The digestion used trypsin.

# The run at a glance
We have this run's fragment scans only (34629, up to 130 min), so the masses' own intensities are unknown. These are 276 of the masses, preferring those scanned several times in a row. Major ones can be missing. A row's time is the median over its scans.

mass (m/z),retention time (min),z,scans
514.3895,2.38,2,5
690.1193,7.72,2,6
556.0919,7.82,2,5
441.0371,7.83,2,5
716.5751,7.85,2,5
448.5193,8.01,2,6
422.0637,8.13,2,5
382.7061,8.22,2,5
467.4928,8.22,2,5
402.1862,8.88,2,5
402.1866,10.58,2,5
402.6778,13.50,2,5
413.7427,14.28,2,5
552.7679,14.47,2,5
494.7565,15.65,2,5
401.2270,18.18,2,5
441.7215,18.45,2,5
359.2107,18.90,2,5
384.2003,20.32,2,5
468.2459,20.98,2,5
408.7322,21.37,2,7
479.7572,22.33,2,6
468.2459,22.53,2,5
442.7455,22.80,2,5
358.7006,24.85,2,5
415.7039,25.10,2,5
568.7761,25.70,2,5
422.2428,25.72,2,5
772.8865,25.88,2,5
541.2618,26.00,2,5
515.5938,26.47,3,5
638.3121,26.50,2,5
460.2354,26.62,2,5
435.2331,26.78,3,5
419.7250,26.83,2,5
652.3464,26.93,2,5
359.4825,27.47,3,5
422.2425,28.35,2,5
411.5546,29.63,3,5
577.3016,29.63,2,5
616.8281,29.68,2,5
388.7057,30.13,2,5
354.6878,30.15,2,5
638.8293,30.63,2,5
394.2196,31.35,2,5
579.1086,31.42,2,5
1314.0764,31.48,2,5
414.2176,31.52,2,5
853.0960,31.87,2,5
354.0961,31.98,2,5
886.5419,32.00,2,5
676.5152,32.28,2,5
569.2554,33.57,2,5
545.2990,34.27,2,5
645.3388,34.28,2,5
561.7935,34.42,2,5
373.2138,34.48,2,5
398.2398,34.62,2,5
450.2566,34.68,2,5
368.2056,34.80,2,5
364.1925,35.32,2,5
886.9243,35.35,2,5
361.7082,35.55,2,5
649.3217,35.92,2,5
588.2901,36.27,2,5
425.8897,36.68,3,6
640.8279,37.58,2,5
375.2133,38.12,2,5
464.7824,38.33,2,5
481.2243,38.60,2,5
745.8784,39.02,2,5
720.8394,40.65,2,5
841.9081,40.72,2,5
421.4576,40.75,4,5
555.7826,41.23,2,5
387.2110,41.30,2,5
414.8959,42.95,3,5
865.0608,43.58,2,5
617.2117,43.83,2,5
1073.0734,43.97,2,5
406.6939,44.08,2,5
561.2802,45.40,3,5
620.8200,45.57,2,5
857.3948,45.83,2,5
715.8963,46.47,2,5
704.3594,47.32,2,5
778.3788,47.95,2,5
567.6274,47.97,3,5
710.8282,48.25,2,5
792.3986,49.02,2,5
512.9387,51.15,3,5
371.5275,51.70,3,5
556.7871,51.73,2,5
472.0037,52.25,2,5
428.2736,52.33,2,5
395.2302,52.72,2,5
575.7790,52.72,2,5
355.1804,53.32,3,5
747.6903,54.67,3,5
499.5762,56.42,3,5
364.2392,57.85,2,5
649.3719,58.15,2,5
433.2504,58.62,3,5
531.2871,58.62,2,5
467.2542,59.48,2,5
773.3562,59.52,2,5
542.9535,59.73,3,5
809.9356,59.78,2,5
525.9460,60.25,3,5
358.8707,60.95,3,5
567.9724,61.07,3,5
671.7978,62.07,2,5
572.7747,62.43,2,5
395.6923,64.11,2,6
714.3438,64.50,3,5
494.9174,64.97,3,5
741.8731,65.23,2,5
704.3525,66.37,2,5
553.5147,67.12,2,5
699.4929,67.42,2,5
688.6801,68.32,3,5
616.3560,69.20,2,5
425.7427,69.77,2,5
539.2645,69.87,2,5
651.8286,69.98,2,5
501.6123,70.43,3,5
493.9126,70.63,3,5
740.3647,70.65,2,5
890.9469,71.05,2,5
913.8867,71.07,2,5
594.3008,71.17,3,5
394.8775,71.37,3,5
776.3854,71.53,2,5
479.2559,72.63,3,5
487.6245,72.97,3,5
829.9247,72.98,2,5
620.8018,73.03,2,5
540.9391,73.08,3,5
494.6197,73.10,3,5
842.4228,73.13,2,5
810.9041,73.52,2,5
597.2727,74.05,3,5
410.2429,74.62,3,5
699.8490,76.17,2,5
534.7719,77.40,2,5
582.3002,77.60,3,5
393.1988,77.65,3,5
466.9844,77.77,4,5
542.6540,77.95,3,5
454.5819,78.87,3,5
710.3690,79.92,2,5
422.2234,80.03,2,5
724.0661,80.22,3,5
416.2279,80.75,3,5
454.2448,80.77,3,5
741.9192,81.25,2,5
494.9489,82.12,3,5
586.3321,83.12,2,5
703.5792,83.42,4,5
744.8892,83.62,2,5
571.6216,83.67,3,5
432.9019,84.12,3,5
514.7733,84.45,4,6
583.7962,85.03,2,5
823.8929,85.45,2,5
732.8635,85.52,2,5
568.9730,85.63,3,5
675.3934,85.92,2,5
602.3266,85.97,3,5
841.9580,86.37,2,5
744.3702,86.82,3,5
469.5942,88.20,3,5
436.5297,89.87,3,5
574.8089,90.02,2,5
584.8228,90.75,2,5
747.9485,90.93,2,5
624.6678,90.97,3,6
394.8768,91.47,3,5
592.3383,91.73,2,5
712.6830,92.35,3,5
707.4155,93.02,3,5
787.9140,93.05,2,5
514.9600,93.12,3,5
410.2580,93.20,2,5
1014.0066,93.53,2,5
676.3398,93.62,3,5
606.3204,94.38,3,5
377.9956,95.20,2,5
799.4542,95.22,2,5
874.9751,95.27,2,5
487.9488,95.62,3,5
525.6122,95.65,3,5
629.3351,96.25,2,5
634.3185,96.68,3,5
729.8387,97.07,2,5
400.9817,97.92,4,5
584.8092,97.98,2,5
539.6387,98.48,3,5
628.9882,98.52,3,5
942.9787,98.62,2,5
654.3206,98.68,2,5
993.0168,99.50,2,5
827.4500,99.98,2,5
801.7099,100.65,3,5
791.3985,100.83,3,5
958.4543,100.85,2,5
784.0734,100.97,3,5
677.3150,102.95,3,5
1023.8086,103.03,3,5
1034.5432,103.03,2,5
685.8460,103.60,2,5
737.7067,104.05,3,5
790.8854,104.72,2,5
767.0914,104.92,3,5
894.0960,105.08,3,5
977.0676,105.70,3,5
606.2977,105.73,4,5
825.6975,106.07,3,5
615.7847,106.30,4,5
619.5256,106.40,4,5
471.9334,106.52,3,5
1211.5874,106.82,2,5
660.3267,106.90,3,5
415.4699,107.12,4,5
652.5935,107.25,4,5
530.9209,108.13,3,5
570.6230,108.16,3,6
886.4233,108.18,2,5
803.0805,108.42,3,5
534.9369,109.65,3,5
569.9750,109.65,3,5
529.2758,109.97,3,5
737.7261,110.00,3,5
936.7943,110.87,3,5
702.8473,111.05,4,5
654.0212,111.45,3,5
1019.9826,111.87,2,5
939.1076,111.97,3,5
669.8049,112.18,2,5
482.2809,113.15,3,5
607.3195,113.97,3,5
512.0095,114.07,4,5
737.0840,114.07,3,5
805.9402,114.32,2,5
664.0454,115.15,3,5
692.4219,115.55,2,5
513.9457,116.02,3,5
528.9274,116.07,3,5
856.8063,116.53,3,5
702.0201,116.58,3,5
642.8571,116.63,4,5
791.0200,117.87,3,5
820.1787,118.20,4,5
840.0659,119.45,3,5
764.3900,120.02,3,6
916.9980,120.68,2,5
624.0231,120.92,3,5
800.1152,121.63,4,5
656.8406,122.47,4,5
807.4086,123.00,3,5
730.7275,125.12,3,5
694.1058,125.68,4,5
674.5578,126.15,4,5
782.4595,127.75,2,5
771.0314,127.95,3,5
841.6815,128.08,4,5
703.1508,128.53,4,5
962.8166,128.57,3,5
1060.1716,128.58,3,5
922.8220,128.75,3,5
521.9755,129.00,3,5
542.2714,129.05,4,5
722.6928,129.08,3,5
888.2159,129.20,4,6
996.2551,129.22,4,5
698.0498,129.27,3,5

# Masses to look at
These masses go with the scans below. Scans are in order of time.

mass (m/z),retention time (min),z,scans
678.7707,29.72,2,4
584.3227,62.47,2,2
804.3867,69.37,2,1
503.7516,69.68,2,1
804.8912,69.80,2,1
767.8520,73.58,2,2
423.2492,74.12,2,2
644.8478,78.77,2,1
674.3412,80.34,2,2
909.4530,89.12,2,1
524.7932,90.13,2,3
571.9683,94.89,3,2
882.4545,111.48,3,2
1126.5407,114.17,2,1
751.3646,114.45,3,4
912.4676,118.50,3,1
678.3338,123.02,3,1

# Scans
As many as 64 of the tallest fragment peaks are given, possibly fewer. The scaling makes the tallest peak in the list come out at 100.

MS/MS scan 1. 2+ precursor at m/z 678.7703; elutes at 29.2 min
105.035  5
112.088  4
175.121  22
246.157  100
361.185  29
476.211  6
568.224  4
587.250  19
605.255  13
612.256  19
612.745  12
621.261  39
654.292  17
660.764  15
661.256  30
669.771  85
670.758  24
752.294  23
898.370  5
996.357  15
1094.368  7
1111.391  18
Top hit: unknown

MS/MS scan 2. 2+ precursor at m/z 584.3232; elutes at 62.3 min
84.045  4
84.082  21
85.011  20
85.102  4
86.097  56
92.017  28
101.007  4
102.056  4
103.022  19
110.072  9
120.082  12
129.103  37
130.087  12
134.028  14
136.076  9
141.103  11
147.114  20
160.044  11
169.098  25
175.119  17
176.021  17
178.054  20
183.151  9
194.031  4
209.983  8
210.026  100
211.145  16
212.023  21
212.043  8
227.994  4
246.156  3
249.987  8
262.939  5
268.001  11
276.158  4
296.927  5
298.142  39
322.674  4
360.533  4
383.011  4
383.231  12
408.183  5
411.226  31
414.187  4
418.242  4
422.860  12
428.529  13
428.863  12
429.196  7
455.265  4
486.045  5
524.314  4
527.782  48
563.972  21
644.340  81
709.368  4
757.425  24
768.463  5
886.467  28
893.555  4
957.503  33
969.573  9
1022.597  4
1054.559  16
Top hit: IPAELPEAATR, very high
Labelled peaks:
84.045 → immonium E-H2O
86.097 → immonium L/I
102.056 → immonium E
175.119 → y1
183.151 → a2
211.145 → b2
298.142 → int. PAE
322.674 → y6²⁺
383.231 → a4
411.226 → b4
418.242 → y4
524.314 → b5
527.782 → y10²⁺
644.340 → y6
757.425 → y7
886.467 → y8
957.503 → y9
1054.559 → y10

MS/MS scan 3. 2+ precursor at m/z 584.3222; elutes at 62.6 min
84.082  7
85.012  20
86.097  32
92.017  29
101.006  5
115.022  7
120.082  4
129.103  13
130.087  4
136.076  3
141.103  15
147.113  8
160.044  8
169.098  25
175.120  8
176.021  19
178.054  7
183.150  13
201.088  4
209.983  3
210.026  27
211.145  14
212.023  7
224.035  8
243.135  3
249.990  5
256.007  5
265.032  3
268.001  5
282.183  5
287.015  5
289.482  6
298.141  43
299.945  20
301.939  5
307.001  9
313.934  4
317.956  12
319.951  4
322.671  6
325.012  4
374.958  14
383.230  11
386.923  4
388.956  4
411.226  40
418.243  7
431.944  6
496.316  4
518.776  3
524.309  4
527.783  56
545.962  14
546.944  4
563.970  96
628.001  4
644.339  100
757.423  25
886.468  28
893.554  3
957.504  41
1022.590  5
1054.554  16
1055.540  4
Same precursor as scan 2 and at about the same time. Recurring here: scan 2's y4, y6, y6²⁺, y7, y8, y9, y10 and y10²⁺.
Top hit: IPAELPEAATR, very high
Labelled peaks:
86.097 → immonium L/I
141.103 → int. PA-CO
169.098 → int. PA
175.120 → y1
183.150 → a2
201.088 → int. AE
211.145 → b2
243.135 → int. EL
282.183 → b3
298.141 → int. PAE
322.671 → y6²⁺
383.230 → a4
411.226 → b4
418.243 → y4
496.316 → a5
518.776 → y10-H2O²⁺
524.309 → b5
527.783 → y10²⁺
644.339 → y6
757.423 → y7
886.468 → y8
957.504 → y9
1054.554 → y10

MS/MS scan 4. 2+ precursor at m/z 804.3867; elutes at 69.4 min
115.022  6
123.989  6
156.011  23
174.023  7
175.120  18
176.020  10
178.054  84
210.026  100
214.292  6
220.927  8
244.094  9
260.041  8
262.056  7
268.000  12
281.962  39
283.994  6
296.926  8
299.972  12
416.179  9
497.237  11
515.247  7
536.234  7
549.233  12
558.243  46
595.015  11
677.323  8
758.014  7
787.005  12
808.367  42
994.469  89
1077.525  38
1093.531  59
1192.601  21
Top hit: ATGGEVVSVMSTNAER, high
Labelled peaks:
175.120 → y1
244.094 → int. GGE
416.179 → b5
497.237 → b6-H2O
515.247 → b6
677.323 → y6
808.367 → y7
994.469 → y9
1093.531 → y10
1192.601 → y11

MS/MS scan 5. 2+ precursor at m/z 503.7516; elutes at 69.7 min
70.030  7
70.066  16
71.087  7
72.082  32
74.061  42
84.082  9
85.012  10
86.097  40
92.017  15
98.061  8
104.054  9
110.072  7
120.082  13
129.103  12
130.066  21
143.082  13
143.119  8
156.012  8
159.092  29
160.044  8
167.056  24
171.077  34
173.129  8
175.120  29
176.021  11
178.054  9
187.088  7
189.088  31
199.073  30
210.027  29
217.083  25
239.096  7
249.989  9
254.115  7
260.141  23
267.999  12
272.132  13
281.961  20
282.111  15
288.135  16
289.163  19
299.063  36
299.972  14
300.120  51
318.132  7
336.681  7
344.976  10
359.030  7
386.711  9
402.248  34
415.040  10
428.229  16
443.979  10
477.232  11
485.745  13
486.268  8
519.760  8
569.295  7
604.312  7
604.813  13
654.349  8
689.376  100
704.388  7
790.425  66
Top hit: unidentified

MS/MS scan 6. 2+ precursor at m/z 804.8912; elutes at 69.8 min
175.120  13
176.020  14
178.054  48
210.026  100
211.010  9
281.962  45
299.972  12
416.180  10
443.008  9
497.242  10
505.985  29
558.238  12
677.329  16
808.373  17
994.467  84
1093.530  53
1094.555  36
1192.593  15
Top hit: ATGGEVVSVMSTNAER isolated at M+1, high
Labelled peaks:
175.120 → y1
416.180 → b5
497.242 → b6-H2O
677.329 → y6
808.373 → y7
994.467 → y9
1093.530 → y10
1192.593 → y11

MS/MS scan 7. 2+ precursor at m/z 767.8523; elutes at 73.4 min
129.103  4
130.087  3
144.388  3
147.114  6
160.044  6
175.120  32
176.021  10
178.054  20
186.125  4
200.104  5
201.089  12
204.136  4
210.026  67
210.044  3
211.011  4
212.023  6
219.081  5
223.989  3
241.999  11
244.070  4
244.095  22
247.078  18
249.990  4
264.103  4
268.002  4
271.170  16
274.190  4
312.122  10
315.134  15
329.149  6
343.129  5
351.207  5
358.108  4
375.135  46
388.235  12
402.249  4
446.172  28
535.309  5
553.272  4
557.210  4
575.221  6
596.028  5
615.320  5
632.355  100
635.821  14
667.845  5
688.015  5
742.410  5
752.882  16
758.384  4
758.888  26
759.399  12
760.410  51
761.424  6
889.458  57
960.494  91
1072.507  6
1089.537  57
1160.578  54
Top hit: MDQAEAEQPFNVR, very high
Labelled peaks:
175.120 → y1
200.104 → int. QA
201.089 → int. AE
219.081 → a2
244.095 → int. DQ
247.078 → b2
274.190 → y2
315.134 → int. DQA
329.149 → int. QAE
358.108 → b3-NH3
375.135 → b3
388.235 → y3
446.172 → b4
535.309 → y4
557.210 → b5-H2O
575.221 → b5
632.355 → y5
635.821 → y11-H2O²⁺
760.410 → y6
889.458 → y7
960.494 → y8
1072.507 → y9-NH3
1089.537 → y9
1160.578 → y10

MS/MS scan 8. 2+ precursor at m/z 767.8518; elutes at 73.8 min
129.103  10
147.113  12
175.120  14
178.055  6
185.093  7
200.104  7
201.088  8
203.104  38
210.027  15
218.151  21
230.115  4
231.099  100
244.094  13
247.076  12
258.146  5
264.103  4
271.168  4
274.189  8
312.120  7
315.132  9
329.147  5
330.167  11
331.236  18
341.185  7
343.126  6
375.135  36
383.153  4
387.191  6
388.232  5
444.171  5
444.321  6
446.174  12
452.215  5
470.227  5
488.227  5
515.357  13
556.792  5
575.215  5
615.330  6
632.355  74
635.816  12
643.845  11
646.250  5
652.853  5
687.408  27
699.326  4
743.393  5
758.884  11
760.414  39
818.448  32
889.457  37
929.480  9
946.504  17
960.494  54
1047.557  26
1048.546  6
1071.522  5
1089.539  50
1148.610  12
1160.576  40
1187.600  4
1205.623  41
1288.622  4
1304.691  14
The same precursor as scan 7 and at about the same time. Shared peaks include scan 7's y2, y3, y5, y6, y7, y8, y9 and y10.
Top hit: MDQAEAEQPFNVR, very high
Labelled peaks:
175.120 → y1
200.104 → int. QA
201.088 → int. AE
244.094 → int. DQ
247.076 → b2
274.189 → y2
315.132 → int. DQA
329.147 → int. QAE
375.135 → b3
388.232 → y3
446.174 → b4
575.215 → b5
615.330 → y5-NH3
632.355 → y5
635.816 → y11-H2O²⁺
646.250 → b6
743.393 → y6-NH3
760.414 → y6
889.457 → y7
960.494 → y8
1071.522 → y9-H2O
1089.539 → y9
1160.576 → y10
Apparently also in the isolation window: TEVGTTQMGDAIIAK [z=2] - y1 147.113, y2 218.151, b2 231.099, b3 330.167, y3 331.236, b4 387.191, y4 444.321, y5 515.357, y7 687.408, y8 818.448, y9 946.504, y10 1047.557, y11 1148.610, y12 1205.623, y13 1304.691

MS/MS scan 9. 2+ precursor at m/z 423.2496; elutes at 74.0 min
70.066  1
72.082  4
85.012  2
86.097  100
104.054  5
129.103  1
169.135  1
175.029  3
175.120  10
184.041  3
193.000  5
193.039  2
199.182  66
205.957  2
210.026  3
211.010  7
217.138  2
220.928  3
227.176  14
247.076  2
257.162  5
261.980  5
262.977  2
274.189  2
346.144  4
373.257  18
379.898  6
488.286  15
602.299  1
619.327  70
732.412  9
Top hit: LIMDVVR, very high
Labelled peaks:
72.082 → immonium V
86.097 → immonium L/I
104.054 → immonium M
175.120 → y1
199.182 → a2
227.176 → b2
247.076 → int. MD
257.162 → y2-NH3
274.189 → y2
346.144 → int. MDV
373.257 → y3
488.286 → y4
602.299 → y5-NH3
619.327 → y5
732.412 → y6

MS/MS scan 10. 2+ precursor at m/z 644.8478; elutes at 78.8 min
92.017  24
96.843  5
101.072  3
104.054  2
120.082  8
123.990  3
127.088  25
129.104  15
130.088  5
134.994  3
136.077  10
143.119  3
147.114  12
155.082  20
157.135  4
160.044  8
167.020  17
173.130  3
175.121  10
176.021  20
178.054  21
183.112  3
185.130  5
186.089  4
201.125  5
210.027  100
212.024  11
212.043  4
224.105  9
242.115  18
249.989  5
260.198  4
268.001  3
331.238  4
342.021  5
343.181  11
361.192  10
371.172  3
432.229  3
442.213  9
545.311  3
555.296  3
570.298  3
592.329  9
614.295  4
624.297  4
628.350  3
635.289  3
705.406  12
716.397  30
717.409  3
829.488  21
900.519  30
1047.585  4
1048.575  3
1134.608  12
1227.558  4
Top hit: GPSFAIANEAALK, very high
Labelled peaks:
120.082 → immonium F
127.088 → a2
129.104 → y1-H2O
130.088 → y1-NH3
147.114 → y1
155.082 → b2
224.105 → b3-H2O
242.115 → b3
260.198 → y2
331.238 → y3
371.172 → b4-H2O
442.213 → b5-H2O
555.296 → b6-H2O
716.397 → y7
829.488 → y8
900.519 → y9
1047.585 → y10
1134.608 → y11

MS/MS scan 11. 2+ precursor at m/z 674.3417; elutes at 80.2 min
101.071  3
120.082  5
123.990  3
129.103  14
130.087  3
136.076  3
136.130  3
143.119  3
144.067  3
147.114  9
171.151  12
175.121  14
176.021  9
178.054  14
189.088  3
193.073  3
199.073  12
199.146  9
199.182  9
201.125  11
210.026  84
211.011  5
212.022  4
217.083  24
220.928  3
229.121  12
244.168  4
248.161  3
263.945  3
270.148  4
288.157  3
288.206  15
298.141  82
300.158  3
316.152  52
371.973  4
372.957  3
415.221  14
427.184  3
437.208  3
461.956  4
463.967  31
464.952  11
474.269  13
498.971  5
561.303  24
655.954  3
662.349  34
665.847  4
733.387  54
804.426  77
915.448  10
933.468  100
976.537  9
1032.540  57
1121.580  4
Top hit: DTVVEAATSGELR, very high
Labelled peaks:
171.151 → int. VV-CO
175.121 → y1
189.088 → a2
199.073 → b2-H2O
199.146 → int. VV
201.125 → int. TV
217.083 → b2
229.121 → int. VE
288.157 → a3
288.206 → y2
298.141 → b3-H2O
300.158 → int. VEA
316.152 → b3
415.221 → b4
474.269 → y4
561.303 → y5
662.349 → y6
733.387 → y7
804.426 → y8
933.468 → y9
1032.540 → y10

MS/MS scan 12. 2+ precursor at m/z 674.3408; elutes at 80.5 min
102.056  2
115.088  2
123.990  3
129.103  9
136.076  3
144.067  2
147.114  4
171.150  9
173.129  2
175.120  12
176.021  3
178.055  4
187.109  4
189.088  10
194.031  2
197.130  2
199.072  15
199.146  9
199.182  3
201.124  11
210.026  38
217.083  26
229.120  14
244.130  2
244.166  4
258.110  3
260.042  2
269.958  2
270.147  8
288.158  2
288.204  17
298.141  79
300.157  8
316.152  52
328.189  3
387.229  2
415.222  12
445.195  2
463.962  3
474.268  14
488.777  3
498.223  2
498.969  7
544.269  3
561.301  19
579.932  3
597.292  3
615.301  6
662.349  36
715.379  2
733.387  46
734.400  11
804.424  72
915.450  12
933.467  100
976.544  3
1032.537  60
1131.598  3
Same precursor as scan 11 and at about the same time. The peaks in common include scan 11's y2, y4, y5, y6, y7, y8, y9 and y10.
Top hit: DTVVEAATSGELR, very high
Labelled peaks:
102.056 → immonium E
171.150 → int. VV-CO
173.129 → int. TV-CO
175.120 → y1
189.088 → a2
199.072 → b2-H2O
199.146 → int. VV
201.124 → int. TV
217.083 → b2
229.120 → int. VE
244.130 → int. AAT
288.158 → a3
288.204 → y2
298.141 → b3-H2O
300.157 → int. VEA
316.152 → b3
328.189 → int. VVE
387.229 → a4
415.222 → b4
474.268 → y4
561.301 → y5
597.292 → b6-H2O
615.301 → b6
662.349 → y6
715.379 → y7-H2O
733.387 → y7
804.424 → y8
915.450 → y9-H2O
933.467 → y9
1032.537 → y10
1131.598 → y11

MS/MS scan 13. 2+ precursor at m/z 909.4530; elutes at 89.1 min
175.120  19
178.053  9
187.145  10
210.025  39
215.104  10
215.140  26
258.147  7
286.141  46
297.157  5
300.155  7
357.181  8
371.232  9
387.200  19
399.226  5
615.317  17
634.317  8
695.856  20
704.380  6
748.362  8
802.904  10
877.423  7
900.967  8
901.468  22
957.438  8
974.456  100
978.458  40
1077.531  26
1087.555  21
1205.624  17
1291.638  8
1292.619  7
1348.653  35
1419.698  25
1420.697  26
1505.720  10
Top hit: VDAIAGGFLPENSGANSAK, very high
Labelled peaks:
215.104 → b2
258.147 → a3
286.141 → b3
300.155 → int. DAI
371.232 → a4
399.226 → b4
634.317 → y7
748.362 → y8
957.438 → y10-NH3
974.456 → y10
1087.555 → y11
1291.638 → y13
1348.653 → y14
1419.698 → y15
1420.697 → y15 isotope
Apparently also in the isolation window: TLVDGQKVTFDVEPDR [z=2] - y1 175.120, b2 215.140, y3 387.200, y5 615.317, y8 978.458, y9 1077.531, y10 1205.624

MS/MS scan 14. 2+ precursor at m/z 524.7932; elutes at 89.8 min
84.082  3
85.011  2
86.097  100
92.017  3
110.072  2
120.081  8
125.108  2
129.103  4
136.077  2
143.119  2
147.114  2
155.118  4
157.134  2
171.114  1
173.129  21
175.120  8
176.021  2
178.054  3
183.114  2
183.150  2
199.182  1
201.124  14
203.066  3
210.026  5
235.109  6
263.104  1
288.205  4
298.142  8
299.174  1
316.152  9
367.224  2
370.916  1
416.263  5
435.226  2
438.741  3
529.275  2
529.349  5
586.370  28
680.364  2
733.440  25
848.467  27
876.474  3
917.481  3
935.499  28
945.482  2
Top hit: LSDFGLQLR, very high
Labelled peaks:
86.097 → immonium L/I
120.081 → immonium F
143.119 → int. GL-CO
171.114 → int. GL
173.129 → a2
175.120 → y1
183.114 → b2-H2O
201.124 → b2
203.066 → int. SD
235.109 → int. DF-CO
263.104 → int. DF
288.205 → y2
298.142 → b3-H2O
299.174 → int. GLQ
316.152 → b3
367.224 → y6²⁺
416.263 → y3
529.349 → y4
586.370 → y5
733.440 → y6
848.467 → y7
917.481 → y8-H2O
935.499 → y8

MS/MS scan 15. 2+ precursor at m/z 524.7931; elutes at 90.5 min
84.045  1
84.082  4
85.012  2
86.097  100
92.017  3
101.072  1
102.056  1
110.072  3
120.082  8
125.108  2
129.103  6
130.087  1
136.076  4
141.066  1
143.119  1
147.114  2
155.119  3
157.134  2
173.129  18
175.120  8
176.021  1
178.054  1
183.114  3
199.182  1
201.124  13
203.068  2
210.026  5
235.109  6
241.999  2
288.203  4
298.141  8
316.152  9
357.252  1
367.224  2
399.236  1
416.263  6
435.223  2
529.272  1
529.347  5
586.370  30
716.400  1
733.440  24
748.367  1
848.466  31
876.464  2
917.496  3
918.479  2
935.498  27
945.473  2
The same precursor as scan 14. Recurring here: scan 14's y2, y3, y4, y5, y6, y6²⁺, y7 and y8.
Top hit: LSDFGLQLR, very high
Labelled peaks:
84.045 → immonium Q-NH3
86.097 → immonium L/I
101.072 → immonium Q
120.082 → immonium F
173.129 → a2
175.120 → y1
183.114 → b2-H2O
201.124 → b2
203.068 → int. SD
288.203 → y2
298.141 → b3-H2O
316.152 → b3
367.224 → y6²⁺
399.236 → y3-NH3
416.263 → y3
529.347 → y4
586.370 → y5
733.440 → y6
848.466 → y7
917.496 → y8-H2O
918.479 → y8-NH3
935.498 → y8

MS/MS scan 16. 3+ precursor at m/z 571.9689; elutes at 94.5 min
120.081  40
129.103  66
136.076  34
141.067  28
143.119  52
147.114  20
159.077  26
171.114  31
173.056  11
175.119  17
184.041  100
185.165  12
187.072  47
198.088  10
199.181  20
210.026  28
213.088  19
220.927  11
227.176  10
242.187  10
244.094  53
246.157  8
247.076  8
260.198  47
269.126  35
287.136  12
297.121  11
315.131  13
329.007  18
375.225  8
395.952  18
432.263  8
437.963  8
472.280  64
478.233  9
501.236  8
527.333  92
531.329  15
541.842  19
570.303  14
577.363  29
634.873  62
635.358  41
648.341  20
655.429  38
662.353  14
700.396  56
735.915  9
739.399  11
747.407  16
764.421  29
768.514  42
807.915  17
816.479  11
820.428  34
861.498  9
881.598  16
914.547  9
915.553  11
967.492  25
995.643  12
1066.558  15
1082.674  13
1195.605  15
Top hit: ADGAMDASNLLKPALAR, very high
Labelled peaks:
159.077 → a2
175.119 → y1
187.072 → b2
244.094 → b3
246.157 → y2
287.136 → a4
297.121 → b4-H2O
315.131 → b4
527.333 → y5
541.842 → y10²⁺
577.363 → y11²⁺
634.873 → y12²⁺
655.429 → y6
700.396 → y13²⁺
735.915 → y14²⁺
764.421 → y15²⁺
768.514 → y7
881.598 → y8
995.643 → y9
1082.674 → y10

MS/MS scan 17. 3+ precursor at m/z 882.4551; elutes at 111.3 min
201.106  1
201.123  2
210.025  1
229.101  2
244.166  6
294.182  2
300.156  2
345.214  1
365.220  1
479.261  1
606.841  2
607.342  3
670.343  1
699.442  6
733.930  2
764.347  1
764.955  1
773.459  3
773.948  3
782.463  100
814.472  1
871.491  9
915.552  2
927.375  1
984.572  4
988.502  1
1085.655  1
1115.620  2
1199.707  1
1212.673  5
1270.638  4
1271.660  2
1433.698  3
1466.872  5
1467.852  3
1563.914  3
Top hit: ADIEQLSGNKVDYPMIGDPTLAVAK, high
Labelled peaks:
201.123 → y2-NH3
300.156 → b3
606.841 → y12²⁺
607.342 → y12²⁺ isotope
670.343 → b6
699.442 → y7
814.472 → y8
871.491 → y9
984.572 → y10
1115.620 → y11
1212.673 → y12
1270.638 → b12
1433.698 → b13

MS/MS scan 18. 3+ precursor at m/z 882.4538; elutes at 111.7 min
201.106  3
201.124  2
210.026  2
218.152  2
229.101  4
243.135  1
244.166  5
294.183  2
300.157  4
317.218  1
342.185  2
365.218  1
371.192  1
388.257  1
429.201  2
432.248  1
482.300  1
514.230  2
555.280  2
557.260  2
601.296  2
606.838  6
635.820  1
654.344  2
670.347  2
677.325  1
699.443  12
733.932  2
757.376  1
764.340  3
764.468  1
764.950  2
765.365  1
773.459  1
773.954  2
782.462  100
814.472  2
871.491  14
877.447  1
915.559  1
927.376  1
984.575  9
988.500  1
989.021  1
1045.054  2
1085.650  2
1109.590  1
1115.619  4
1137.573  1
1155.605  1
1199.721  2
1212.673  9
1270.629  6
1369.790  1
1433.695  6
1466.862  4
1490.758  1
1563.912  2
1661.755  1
The same precursor as scan 17 and at about the same time. Shared peaks include that scan's b13, y7, y8, y9, y10, y11, y12 and y12²⁺.
Top hit: ADIEQLSGNKVDYPMIGDPTLAVAK, very high
Labelled peaks:
201.124 → y2-NH3
218.152 → y2
300.157 → b3
317.218 → y3
342.185 → int. PMI
371.192 → int. IEQ
388.257 → y4
429.201 → b4
482.300 → int. PTLAV
557.260 → b5
606.838 → y12²⁺
635.820 → b12²⁺
670.347 → b6
699.443 → y7
757.376 → b7
814.472 → y8
871.491 → y9
984.575 → y10
1045.054 → y20²⁺
1115.619 → y11
1155.605 → b11
1212.673 → y12
1270.629 → b12
1433.695 → b13
1490.758 → y14
Apparently also in the isolation window: SIPPVANGLGISILSTPK [z=2] - y2 244.166, y4 432.248, y9 915.559, y15 1466.862, y16 1563.912

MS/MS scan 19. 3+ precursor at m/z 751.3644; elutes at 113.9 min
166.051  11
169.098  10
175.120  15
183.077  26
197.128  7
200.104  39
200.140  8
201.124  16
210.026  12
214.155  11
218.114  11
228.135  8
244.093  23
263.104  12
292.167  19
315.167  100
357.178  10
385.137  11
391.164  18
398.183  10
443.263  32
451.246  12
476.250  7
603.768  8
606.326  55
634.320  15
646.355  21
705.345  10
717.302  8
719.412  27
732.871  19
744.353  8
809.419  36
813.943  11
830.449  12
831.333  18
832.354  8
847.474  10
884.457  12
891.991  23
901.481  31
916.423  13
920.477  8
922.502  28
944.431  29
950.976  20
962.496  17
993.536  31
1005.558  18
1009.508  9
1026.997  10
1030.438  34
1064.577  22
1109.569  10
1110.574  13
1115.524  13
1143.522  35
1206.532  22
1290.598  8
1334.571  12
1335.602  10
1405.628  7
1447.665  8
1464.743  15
Top hit: AQPYHFGDGGIFDQIYKPAQ, very high
Labelled peaks:
183.077 → b2-NH3
200.104 → b2
218.114 → y2
228.135 → int. GGI
315.167 → y3
357.178 → int. DQI
391.164 → int. FDQ
398.183 → int. PYH
443.263 → y4
606.326 → y5
717.302 → int. PYHFGD
719.412 → y6
744.353 → b6
830.449 → y7-NH3
847.474 → y7
962.496 → y8
1026.997 → y18²⁺
1030.438 → b10
1109.569 → y9
1110.574 → y9 isotope
1115.524 → a11
1143.522 → b11
1290.598 → b12
1405.628 → b13

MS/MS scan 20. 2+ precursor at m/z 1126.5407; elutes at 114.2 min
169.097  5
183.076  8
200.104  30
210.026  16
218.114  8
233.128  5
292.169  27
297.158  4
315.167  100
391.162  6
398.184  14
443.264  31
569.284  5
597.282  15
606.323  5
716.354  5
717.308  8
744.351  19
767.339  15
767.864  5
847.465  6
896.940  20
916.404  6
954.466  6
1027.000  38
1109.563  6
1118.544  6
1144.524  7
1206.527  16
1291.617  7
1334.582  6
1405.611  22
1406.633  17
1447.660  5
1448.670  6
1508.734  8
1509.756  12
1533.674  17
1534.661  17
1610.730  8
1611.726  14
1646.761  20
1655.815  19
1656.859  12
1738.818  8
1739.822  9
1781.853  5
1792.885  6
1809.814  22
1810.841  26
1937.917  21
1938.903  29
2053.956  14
The same neutral mass as scan 19, in a different charge state and at about the same time. The peaks in common include scan 19's b13, y2, y3, y4, y5, y7, y9 and y18²⁺.
Top hit: AQPYHFGDGGIFDQIYKPAQ, very high
Labelled peaks:
169.097 → int. PA
183.076 → b2-NH3
200.104 → b2
218.114 → y2
292.169 → int. YK
297.158 → b3
315.167 → y3
391.162 → int. FDQ
398.184 → int. PYH
443.264 → y4
569.284 → a5
597.282 → b5
606.323 → y5
716.354 → a6
744.351 → b6
767.339 → b14²⁺
847.465 → y7
896.940 → y16²⁺
916.404 → b8
1027.000 → y18²⁺
1109.563 → y9
1405.611 → b13
1508.734 → y14
1533.674 → b14
1646.761 → b15
1655.815 → y15
1792.885 → y16
1809.814 → b16
1937.917 → b17
1938.903 → y17-NH3

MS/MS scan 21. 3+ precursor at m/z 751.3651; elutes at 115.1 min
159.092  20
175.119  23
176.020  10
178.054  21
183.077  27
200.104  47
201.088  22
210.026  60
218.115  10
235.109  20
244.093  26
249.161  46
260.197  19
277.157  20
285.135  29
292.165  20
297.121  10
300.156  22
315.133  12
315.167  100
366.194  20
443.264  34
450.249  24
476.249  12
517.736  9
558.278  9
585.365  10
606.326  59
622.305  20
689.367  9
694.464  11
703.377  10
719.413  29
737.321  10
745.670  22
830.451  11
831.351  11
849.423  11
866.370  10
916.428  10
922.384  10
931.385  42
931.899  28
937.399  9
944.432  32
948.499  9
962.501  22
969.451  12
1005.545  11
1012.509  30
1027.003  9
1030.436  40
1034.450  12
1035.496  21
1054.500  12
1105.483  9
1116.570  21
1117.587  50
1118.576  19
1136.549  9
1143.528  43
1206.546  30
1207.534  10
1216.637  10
Same precursor as scan 19. Shared peaks include that scan's b11, y2, y3, y4, y5, y6, y8 and y18²⁺.
Top hit: AQPYHFGDGGIFDQIYKPAQ, high
Labelled peaks:
183.077 → b2-NH3
200.104 → b2
201.088 → y2-NH3
218.115 → y2
315.167 → y3
443.264 → y4
606.326 → y5
719.413 → y6
830.451 → y7-NH3
962.501 → y8
1027.003 → y18²⁺
1030.436 → b10
1143.528 → b11

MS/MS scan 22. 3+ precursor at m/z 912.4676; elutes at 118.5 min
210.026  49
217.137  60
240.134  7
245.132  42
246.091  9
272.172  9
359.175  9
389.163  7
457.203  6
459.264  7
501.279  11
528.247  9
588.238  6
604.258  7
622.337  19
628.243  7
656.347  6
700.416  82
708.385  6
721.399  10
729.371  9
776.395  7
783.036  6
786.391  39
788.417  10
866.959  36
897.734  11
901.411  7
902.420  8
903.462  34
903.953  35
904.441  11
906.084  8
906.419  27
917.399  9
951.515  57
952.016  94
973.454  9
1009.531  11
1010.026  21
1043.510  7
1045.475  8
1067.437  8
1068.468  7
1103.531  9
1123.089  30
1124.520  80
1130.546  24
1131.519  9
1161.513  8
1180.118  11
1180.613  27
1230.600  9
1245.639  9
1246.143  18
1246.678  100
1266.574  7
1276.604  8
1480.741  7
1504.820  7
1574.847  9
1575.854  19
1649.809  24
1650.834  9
Top hit: MLMNNLDPMVAEKPSELVVYGGIGR isolated at M+2, high
Labelled peaks:
217.137 → a2
245.132 → b2
359.175 → int. LMN
457.203 → int. NNLD
459.264 → y5
528.247 → int. PMVAE
604.258 → b5
622.337 → y6
656.347 → int. PMVAEK
721.399 → y7
951.515 → y18²⁺
952.016 → y18²⁺ isotope
1246.678 → y12
1574.847 → y15
1575.854 → y15 isotope

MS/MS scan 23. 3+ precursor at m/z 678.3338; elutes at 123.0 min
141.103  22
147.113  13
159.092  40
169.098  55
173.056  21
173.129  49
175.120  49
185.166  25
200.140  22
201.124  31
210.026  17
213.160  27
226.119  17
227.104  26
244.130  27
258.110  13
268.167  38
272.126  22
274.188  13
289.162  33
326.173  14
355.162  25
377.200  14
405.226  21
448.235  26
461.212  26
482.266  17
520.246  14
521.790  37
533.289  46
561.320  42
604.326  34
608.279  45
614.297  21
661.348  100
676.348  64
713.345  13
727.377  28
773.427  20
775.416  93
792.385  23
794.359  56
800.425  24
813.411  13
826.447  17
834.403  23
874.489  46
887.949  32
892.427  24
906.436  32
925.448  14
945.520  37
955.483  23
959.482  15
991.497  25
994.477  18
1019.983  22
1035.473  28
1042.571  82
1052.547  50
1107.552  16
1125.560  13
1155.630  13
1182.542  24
Top hit: AGEPADRDLLSIWFGDNR isolated at M+1, very high
Labelled peaks:
159.092 → immonium W
175.120 → y1
258.110 → b3
289.162 → y2
355.162 → b4
461.212 → y4
608.279 → y5
794.359 → y6
887.949 → y15²⁺
925.448 → b9
994.477 → y8
1107.552 → y9
1125.560 → b11

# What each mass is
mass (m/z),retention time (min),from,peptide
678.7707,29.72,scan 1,no label
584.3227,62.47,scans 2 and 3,IPAELPEAATR
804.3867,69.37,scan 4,ATGGEVVSVMSTNAER
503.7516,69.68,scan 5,no label
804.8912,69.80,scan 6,ATGGEVVSVMSTNAER isolated at M+1
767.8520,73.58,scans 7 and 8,MDQAEAEQPFNVR
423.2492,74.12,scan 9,LIMDVVR
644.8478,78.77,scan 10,GPSFAIANEAALK
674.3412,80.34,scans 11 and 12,DTVVEAATSGELR
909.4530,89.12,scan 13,VDAIAGGFLPENSGANSAK
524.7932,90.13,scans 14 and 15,LSDFGLQLR
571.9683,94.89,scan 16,ADGAMDASNLLKPALAR
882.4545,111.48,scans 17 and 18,ADIEQLSGNKVDYPMIGDPTLAVAK
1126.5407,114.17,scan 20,AQPYHFGDGGIFDQIYKPAQ
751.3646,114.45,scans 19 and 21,AQPYHFGDGGIFDQIYKPAQ
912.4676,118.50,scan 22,MLMNNLDPMVAEKPSELVVYGGIGR isolated at M+2
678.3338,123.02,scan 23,AGEPADRDLLSIWFGDNR isolated at M+1